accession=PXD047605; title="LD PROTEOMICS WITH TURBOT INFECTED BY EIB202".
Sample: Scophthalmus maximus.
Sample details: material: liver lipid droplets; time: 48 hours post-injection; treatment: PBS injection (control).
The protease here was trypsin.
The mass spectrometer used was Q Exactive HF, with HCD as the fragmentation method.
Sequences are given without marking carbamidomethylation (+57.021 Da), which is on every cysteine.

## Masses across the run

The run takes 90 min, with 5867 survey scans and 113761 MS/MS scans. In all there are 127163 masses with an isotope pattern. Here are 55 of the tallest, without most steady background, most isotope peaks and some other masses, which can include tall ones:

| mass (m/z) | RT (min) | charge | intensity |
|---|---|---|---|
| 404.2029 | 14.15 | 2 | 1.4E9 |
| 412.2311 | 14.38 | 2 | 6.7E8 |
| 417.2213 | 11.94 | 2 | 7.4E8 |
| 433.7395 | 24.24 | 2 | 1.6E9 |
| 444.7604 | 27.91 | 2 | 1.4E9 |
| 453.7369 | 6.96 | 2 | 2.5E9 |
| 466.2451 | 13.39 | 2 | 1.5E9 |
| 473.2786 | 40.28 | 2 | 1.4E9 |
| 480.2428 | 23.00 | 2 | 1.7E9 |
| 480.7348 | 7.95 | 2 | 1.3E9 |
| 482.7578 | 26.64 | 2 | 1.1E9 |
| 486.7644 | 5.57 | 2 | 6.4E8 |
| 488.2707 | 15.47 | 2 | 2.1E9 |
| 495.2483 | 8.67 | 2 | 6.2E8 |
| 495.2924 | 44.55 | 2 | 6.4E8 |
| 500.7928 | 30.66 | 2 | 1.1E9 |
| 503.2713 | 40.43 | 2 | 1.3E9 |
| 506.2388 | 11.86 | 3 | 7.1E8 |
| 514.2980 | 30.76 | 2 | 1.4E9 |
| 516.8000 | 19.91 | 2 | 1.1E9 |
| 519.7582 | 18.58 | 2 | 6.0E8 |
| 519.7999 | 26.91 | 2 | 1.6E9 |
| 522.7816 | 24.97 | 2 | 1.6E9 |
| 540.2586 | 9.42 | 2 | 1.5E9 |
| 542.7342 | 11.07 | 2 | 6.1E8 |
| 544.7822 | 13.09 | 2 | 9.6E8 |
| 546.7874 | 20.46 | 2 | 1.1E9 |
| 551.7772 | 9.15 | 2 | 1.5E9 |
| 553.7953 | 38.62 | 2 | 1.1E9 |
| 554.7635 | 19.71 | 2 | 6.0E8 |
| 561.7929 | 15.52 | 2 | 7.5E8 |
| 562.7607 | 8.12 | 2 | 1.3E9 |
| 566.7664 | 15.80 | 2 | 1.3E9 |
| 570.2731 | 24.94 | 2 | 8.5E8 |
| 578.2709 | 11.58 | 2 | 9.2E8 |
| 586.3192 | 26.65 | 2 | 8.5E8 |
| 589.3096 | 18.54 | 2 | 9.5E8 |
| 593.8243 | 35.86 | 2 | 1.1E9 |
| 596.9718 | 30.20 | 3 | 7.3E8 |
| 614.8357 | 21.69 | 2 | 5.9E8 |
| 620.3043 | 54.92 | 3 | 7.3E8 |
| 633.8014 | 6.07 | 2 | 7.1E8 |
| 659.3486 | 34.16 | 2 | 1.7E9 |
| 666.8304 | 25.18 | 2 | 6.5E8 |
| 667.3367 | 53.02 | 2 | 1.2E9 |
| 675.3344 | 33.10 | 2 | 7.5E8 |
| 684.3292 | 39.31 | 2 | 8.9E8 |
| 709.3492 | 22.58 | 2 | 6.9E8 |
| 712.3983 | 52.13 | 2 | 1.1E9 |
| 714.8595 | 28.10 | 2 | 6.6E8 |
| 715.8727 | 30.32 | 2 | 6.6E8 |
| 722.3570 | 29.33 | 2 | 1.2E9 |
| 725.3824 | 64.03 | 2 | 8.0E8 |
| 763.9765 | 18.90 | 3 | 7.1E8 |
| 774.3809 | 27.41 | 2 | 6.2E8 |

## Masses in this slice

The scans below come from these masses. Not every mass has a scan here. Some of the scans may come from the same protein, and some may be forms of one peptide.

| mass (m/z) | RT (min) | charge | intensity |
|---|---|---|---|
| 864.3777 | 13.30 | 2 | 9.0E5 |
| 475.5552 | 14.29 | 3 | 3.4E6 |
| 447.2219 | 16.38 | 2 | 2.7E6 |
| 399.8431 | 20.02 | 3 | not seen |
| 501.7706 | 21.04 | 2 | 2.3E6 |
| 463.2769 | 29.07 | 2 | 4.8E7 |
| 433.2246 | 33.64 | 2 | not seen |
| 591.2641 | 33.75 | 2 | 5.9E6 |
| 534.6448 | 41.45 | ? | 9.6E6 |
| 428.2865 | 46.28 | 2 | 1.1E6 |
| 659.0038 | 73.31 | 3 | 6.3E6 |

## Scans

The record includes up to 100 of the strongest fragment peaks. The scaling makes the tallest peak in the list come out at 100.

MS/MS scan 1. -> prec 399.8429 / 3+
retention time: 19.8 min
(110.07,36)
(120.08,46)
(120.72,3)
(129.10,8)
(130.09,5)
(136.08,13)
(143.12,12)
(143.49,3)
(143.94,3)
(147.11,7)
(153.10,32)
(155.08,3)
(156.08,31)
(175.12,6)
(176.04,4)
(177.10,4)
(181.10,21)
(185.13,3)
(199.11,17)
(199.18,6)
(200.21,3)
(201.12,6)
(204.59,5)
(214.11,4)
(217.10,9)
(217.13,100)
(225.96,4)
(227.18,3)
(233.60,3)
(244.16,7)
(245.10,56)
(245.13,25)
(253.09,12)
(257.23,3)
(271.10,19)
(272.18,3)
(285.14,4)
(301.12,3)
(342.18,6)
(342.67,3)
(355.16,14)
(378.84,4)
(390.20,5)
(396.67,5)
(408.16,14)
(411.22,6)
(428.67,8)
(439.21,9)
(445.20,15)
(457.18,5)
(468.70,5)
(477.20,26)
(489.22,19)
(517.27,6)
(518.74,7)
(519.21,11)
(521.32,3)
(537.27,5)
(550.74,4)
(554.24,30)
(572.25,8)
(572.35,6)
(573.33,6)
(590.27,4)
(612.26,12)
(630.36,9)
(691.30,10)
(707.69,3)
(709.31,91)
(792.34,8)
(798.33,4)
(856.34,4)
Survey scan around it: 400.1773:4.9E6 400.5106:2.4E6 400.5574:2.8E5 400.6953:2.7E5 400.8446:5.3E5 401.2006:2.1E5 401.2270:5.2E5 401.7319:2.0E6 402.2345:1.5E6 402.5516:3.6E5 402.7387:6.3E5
Matches:
1. PFPM[Oxidation]PGFHDH (0.99)
Source protein: Serine hydroxymethyltransferase (F2P81_012274, A0A6A4SH83)
Annotated peaks: 156.08 is y1; 271.10 is y2; 408.16 is y3; 204.59 is y3++; 612.26 is y5; 709.31 is y6; 355.16 is y6++; 856.34 is y7; 428.67 is y7++; 477.20 is y8++; 550.74 is y9++; 245.13 is b2; 342.18 is b3; 489.22 is b4; 253.09 is y2-H2O; 691.30 is y6-H2O; 792.34 is y7-CH4SO; 396.67 is y7-CH4SO++; 445.20 is y8-CH4SO++; 518.74 is y9-CH4SO++; 217.13 is a2; 155.08 is int PG; 217.10 is int PM[Oxidation]-CO; 245.10 is int PM[Oxidation]; 285.14 is int FH; 439.21 is int PGFH; 554.24 is int PGFHD; 110.07 is immonium H; 120.08 is immonium F

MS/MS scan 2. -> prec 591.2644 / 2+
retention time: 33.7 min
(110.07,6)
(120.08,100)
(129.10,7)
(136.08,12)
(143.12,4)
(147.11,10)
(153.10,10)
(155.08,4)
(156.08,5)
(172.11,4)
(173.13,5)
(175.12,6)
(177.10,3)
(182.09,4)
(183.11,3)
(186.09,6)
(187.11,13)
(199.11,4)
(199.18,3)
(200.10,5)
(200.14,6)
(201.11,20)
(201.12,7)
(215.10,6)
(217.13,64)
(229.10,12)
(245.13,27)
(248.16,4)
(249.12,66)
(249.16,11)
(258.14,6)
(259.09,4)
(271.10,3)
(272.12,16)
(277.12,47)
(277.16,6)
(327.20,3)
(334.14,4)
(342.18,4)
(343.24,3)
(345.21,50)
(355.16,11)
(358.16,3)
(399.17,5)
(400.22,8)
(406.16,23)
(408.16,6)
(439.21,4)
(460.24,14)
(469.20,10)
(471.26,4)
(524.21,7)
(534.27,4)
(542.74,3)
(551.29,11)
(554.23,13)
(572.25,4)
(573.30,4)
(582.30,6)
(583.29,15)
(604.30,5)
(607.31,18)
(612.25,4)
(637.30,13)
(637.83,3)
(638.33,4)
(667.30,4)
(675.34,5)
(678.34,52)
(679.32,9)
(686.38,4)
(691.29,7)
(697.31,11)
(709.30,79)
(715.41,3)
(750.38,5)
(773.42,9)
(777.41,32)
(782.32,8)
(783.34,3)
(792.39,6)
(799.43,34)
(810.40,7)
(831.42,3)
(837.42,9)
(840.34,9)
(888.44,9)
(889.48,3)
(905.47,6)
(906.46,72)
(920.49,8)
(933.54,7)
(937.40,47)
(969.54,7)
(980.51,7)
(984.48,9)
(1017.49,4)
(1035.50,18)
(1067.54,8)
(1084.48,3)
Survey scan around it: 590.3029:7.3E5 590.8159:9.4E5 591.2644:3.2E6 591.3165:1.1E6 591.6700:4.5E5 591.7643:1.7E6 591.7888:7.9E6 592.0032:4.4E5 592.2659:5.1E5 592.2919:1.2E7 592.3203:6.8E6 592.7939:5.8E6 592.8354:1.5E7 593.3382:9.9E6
Against scan 1, the neutral mass is about 15.99 Da lighter. The peaks in common include that scan's b2, b3, y1, y2, y3, y5, y6 and y6++. Shifted by that mass, divided by the ion's charge: that scan's y7 to 840.34, y8++ to 469.20, y9++ to 542.74.
Matches:
1. PFPMPGFHDH (0.99)
Source protein: Serine hydroxymethyltransferase (F2P81_012274, A0A6A4SH83)
Annotated peaks: 156.08 is y1; 271.10 is y2; 408.16 is y3; 612.25 is y5; 709.30 is y6; 355.16 is y6++; 840.34 is y7; 937.40 is y8; 469.20 is y8++; 1084.48 is y9; 542.74 is y9++; 245.13 is b2; 342.18 is b3; 691.29 is y6-H2O; 217.13 is a2; 439.21 is int PGFH; 554.23 is int PGFHD; 667.30 is int PMPGFH; 110.07 is immonium H; 120.08 is immonium F

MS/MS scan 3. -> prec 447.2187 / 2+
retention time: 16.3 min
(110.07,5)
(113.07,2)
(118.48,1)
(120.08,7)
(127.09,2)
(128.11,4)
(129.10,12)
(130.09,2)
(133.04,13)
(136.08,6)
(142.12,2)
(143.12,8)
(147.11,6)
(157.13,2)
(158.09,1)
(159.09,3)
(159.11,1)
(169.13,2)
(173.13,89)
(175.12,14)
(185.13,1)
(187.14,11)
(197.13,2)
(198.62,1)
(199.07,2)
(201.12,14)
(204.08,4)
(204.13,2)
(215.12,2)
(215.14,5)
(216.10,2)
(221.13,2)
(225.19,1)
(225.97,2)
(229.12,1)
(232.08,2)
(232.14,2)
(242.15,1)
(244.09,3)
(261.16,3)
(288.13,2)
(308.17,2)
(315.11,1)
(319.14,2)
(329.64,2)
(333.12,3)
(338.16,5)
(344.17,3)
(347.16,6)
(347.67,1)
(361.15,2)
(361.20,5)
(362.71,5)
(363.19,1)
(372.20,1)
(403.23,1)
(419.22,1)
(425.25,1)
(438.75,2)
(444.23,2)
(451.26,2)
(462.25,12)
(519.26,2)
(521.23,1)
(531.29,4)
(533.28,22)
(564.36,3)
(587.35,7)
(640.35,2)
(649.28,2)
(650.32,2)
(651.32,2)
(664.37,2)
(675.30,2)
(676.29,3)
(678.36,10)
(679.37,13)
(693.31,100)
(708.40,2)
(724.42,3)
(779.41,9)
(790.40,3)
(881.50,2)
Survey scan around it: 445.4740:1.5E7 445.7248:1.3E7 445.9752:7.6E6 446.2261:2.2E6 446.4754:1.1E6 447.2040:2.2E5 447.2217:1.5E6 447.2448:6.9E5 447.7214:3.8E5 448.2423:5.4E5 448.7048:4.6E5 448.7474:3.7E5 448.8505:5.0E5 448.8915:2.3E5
Matches: unassigned

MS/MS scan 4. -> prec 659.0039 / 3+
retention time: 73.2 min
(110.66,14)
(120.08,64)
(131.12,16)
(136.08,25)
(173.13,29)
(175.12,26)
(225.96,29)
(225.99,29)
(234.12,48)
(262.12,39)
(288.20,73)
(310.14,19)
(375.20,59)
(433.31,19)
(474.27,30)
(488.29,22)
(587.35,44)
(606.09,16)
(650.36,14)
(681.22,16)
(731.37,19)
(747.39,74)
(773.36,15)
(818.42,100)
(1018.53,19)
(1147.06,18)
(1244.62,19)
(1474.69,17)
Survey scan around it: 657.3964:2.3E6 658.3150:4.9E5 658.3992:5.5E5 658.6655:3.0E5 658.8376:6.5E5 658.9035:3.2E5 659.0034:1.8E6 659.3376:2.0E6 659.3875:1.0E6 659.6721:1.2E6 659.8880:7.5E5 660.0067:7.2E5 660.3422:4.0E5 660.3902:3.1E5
Matches:
1. NFLLQDPETVACIADLR (0.99)
Source protein: Serine hydroxymethyltransferase (F2P81_012274, A0A6A4SH83)
Annotated peaks: 175.12 is y1; 288.20 is y2; 474.27 is y4; 587.35 is y5; 747.39 is y6; 818.42 is y7; 1018.53 is y9; 1244.62 is y11; 262.12 is b2; 375.20 is b3; 488.29 is b4; 731.37 is b6; 234.12 is a2; 120.08 is immonium F

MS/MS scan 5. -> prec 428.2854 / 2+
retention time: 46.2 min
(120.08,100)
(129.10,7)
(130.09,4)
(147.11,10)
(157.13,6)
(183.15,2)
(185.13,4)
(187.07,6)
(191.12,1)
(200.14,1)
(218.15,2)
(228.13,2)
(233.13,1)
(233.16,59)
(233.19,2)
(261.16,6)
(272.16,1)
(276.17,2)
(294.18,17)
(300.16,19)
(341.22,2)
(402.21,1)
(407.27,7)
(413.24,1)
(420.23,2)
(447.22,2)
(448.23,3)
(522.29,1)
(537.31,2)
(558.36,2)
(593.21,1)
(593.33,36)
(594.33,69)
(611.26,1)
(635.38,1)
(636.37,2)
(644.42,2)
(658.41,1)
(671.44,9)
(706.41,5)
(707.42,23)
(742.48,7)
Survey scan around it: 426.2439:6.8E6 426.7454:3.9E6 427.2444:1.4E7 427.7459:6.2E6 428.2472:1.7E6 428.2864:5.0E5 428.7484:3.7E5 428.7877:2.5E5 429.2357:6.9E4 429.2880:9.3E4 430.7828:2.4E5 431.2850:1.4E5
Matches:
1. LALNLLAK (0.90)
Source protein: Epidermal growth factor receptor kinase substrate 8-like protein 2 (eps8l2, A0A8D3AQV4)
Annotated peaks: 147.11 is y1; 218.15 is y2; 558.36 is y5; 671.44 is y6; 742.48 is y7; 185.13 is b2; 129.10 is y1-H2O; 130.09 is y1-NH3; 200.14 is y2-H2O; 157.13 is a2

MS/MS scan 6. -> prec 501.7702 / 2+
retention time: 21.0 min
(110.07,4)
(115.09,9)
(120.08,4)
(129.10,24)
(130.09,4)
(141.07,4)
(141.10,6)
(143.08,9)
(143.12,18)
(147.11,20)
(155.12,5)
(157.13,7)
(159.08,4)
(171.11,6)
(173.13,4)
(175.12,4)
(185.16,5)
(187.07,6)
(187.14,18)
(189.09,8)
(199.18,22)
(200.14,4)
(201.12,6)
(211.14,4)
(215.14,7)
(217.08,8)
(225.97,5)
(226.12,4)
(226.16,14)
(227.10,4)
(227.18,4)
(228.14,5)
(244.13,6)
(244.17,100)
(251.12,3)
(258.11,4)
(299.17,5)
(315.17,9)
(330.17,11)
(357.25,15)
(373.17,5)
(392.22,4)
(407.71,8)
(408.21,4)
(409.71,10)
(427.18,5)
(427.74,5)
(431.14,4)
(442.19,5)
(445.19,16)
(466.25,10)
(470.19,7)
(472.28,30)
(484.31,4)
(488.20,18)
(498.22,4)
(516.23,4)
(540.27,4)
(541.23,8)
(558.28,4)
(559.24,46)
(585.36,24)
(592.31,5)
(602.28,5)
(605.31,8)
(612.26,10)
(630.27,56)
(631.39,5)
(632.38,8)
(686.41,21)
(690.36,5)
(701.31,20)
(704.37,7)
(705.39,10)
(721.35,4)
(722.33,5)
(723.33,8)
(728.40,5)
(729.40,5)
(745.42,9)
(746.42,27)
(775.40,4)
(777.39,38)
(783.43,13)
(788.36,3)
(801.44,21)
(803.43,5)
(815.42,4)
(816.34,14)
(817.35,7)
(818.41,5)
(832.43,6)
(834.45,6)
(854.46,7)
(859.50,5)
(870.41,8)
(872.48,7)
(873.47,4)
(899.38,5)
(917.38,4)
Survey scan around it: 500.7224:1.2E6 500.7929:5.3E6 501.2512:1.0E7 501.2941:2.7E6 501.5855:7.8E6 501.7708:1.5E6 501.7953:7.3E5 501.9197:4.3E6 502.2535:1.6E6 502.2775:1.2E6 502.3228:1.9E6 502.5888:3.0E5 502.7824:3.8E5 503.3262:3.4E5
Matches:
1. GIQVWSNAK (0.90)
Source protein: PX domain-containing protein (LOC118320520, A0A8D3ABP6)
Annotated peaks: 147.11 is y1; 605.31 is y5; 704.37 is y6; 832.43 is y7; 171.11 is b2; 299.17 is b3; 129.10 is y1-H2O; 130.09 is y1-NH3; 200.14 is y2-H2O; 201.12 is y2-NH3; 315.17 is y3-NH3; 407.71 is y7-H2O++; 408.21 is y7-NH3++; 143.12 is a2
Another precursor seems to contribute: KDEDAAADTIDIPK, charge 3, m/z 501.25; its peaks: 244.13 is b2; 244.17 is y2; 357.25 is y3; 373.17 is b3; 472.28 is y4; 488.20 is b4; 559.24 is b5; 585.36 is y5; 630.27 is b6; 686.41 is y6; 701.31 is b7; 801.44 is y7; 816.34 is b8; 872.48 is y8

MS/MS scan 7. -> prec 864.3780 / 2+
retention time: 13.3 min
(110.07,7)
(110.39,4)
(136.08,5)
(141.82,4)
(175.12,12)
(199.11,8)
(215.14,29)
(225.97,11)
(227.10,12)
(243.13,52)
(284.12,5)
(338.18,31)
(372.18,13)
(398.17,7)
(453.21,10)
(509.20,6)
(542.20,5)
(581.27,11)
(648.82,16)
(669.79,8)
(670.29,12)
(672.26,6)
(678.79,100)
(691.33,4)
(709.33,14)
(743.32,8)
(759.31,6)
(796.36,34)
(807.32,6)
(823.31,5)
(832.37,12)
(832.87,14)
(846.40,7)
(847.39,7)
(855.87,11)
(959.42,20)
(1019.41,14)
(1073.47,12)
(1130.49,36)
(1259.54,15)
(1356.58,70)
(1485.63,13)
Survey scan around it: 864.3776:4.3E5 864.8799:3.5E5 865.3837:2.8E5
Matches:
1. IEEPEGNYSQQDYR (0.99)
Source protein: Epidermal growth factor receptor kinase substrate 8-like protein 2 (eps8l2, A0A8D3AQV4)
Annotated peaks: 175.12 is y1; 338.18 is y2; 453.21 is y3; 581.27 is y4; 709.33 is y5; 796.36 is y6; 959.42 is y7; 1073.47 is y8; 1130.49 is y9; 1259.54 is y10; 1356.58 is y11; 678.79 is y11++; 1485.63 is y12; 743.32 is y12++; 243.13 is b2; 372.18 is b3; 691.33 is y5-H2O; 669.79 is y11-H2O++; 215.14 is a2; 855.87 is precursor-NH3++; 199.11 is int EP-CO; 227.10 is int EP; 398.17 is int PEGN; 136.08 is immonium Y; 670.29 is y11-H2O++ isotope

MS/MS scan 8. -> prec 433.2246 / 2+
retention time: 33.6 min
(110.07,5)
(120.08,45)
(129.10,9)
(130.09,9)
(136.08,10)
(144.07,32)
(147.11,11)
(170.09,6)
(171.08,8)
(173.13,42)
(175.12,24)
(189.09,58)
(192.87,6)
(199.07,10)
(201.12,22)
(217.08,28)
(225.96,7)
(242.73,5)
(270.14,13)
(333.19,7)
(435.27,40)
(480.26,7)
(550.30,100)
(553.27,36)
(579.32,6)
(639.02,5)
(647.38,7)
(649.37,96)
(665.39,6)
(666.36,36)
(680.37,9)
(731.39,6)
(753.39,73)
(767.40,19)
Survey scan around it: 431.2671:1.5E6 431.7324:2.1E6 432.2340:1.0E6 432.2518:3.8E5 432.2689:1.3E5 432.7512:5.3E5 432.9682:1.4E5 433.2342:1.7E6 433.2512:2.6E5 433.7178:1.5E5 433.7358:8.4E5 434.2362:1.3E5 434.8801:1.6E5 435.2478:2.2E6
Matches:
1. DTVDFLR (0.70)
2. something unlisted (0.30)
Source protein: Epidermal growth factor receptor kinase substrate 8-like protein 2 (eps8l2, A0A8D3AQV4), if the peptide is right
Annotated peaks: 175.12 is y1; 435.27 is y3; 550.30 is y4; 649.37 is y5; 217.08 is b2; 199.07 is b2-H2O; 189.09 is a2; 173.13 is int TV-CO; 201.12 is int TV; 120.08 is immonium F

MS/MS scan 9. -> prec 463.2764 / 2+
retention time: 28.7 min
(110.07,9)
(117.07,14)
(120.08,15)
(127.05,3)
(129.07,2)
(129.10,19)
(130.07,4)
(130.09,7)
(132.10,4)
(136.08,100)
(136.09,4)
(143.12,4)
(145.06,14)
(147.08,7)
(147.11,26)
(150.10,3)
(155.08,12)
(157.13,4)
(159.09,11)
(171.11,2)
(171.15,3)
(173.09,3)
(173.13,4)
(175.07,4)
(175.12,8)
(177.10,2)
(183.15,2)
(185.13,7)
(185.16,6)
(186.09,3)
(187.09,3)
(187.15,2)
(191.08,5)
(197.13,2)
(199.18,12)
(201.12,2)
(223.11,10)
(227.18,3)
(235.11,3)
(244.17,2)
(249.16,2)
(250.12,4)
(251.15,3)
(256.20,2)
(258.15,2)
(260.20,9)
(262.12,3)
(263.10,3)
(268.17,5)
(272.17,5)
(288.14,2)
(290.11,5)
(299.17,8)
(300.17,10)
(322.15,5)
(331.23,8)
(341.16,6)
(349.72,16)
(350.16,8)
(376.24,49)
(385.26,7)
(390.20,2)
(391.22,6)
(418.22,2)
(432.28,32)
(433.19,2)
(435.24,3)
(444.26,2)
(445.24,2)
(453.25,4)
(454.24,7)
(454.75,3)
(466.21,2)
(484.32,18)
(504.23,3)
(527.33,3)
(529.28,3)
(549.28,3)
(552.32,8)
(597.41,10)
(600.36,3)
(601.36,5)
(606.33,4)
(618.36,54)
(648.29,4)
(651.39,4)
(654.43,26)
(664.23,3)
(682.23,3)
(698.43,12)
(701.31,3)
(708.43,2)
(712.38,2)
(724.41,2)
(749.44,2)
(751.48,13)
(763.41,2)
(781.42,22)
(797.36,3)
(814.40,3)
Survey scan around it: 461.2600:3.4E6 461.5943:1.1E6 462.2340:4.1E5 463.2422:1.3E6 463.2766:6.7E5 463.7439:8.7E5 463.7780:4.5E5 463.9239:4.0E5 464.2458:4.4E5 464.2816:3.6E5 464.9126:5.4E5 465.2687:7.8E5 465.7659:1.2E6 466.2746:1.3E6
Matches: not identified

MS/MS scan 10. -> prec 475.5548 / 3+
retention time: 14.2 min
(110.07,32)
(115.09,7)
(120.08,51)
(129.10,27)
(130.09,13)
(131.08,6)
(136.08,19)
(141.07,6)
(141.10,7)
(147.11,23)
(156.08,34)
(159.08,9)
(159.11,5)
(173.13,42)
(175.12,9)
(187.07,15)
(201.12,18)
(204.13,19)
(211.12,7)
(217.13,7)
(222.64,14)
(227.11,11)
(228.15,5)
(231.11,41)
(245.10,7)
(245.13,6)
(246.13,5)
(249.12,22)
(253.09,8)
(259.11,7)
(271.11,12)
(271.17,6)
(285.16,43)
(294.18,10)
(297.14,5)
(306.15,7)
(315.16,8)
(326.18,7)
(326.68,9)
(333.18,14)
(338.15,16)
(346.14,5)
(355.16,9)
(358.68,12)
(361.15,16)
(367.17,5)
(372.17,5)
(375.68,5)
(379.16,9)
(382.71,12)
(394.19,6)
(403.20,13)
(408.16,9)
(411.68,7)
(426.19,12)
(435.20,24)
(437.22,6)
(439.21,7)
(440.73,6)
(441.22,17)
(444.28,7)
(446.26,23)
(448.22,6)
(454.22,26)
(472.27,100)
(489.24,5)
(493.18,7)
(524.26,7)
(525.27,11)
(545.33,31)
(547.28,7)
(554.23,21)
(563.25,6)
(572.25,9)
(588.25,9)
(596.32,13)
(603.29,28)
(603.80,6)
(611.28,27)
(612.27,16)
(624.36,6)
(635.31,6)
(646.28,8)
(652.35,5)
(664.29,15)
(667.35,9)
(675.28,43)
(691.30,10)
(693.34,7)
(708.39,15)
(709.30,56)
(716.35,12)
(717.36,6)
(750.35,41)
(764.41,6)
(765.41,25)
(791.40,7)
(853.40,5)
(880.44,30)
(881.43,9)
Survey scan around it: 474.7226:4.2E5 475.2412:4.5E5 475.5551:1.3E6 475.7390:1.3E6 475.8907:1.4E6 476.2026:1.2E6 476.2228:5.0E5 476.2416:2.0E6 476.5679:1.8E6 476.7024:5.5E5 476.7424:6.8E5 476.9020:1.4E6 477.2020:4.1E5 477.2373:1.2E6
Compared with scan 1, the neutral mass is about 227.14 Da heavier. Recurring here: scan 1's y1, y2, y3, y6 and y6++. Moved by the same mass: that scan's b2 to 472.27 (b4 here), b4 to 716.35 (b6 here).
Matches:
1. ARPFPM[Oxidation]PGFHDH (0.98)
Source protein: Serine hydroxymethyltransferase (F2P81_012274, A0A6A4SH83)
Annotated peaks: 156.08 is y1; 271.11 is y2; 408.16 is y3; 709.30 is y6; 355.16 is y6++; 228.15 is b2; 472.27 is b4; 285.16 is b5++; 716.35 is b6; 358.68 is b6++; 253.09 is y2-H2O; 691.30 is y6-H2O; 211.12 is b2-NH3; 652.35 is b6-CH4SO; 853.40 is b8-NH3; 454.22 is precursor-CH4SO+++; 554.23 is int PGFHD; 110.07 is immonium H; 120.08 is immonium F

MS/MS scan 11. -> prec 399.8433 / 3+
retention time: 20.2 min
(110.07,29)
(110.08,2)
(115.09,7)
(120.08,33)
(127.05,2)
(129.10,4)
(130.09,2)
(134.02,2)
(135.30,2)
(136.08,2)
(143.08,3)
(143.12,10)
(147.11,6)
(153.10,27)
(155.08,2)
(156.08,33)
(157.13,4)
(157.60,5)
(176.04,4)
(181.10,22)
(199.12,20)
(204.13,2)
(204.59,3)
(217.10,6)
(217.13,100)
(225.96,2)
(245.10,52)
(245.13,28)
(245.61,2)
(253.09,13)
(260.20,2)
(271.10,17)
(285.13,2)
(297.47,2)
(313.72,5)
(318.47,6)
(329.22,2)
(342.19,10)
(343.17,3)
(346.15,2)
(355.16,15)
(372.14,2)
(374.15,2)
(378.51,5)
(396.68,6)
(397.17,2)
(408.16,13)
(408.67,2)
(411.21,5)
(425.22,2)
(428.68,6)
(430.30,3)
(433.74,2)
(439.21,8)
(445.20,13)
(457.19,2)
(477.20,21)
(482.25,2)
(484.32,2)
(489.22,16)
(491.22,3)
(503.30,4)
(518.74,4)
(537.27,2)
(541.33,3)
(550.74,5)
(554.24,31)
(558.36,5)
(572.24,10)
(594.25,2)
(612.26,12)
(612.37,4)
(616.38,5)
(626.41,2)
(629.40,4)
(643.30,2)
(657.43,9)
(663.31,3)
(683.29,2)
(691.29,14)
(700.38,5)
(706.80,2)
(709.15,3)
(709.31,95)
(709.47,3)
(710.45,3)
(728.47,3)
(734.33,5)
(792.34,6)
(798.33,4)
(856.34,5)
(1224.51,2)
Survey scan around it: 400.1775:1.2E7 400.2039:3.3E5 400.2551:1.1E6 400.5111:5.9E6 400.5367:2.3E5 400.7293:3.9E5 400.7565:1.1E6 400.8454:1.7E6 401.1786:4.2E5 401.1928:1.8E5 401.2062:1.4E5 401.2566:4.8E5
The same precursor as scan 1 and at about the same time. The peaks in common include scan 1's y3++, y5, y6, y6++, y7, y7++, y8++ and y9++.
Matches:
1. PFPM[Oxidation]PGFHDH (0.99)
Source protein: Serine hydroxymethyltransferase (F2P81_012274, A0A6A4SH83)
Annotated peaks: 156.08 is y1; 271.10 is y2; 408.16 is y3; 204.59 is y3++; 612.26 is y5; 709.31 is y6; 355.16 is y6++; 856.34 is y7; 428.68 is y7++; 477.20 is y8++; 318.47 is y8+++; 550.74 is y9++; 245.13 is b2; 342.19 is b3; 489.22 is b4; 643.30 is b6; 253.09 is y2-H2O; 127.05 is y2-H2O++; 594.25 is y5-H2O; 691.29 is y6-H2O; 346.15 is y6-H2O++; 792.34 is y7-CH4SO; 396.68 is y7-CH4SO++; 445.20 is y8-CH4SO++; 518.74 is y9-CH4SO++; 425.22 is b4-CH4SO; 217.13 is a2; 378.51 is precursor-CH4SO+++; 155.08 is int PG; 245.10 is int PM[Oxidation]; 285.13 is int FH; 439.21 is int PGFH; 457.19 is int GFHD; 554.24 is int PGFHD; 683.29 is int PM[Oxidation]PGFH; 110.07 is immonium H; 120.08 is immonium F

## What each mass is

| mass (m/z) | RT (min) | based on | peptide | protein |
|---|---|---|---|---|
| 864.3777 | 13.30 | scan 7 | IEEPEGNYSQQDYR | eps8l2 |
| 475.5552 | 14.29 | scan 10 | ARPFPM[Oxidation]PGFHDH | Serine hydroxymethyltransferase (A0A6A4SH83) |
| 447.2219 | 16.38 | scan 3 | unassigned | - |
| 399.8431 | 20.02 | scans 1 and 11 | PFPM[Oxidation]PGFHDH | Serine hydroxymethyltransferase (A0A6A4SH83) |
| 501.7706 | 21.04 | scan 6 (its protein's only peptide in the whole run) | GIQVWSNAK | PX domain-containing protein (A0A8D3ABP6) (rests on one peptide) |
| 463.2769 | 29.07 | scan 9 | unassigned | - |
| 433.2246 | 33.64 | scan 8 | DTVDFLR (uncertain) | eps8l2, if the peptide is right |
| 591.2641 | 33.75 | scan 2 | PFPMPGFHDH | Serine hydroxymethyltransferase (A0A6A4SH83) |
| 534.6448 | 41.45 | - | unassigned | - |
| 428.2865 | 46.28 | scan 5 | LALNLLAK | eps8l2 |
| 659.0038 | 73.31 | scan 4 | NFLLQDPETVACIADLR | Serine hydroxymethyltransferase (A0A6A4SH83) |

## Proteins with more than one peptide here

- Scans 1, 2, 4, 10 and 11: 3 peptides of Serine hydroxymethyltransferase (F2P81_012274, A0A6A4SH83). These scans cover residues 919-935 and 942-953 of its 953 residues.
- Scans 5 and 7: 2 peptides of Epidermal growth factor receptor kinase substrate 8-like protein 2 (eps8l2, A0A8D3AQV4). These scans cover residues 316-323 and 530-543 of its 691 residues. Scan 8 may belong here too.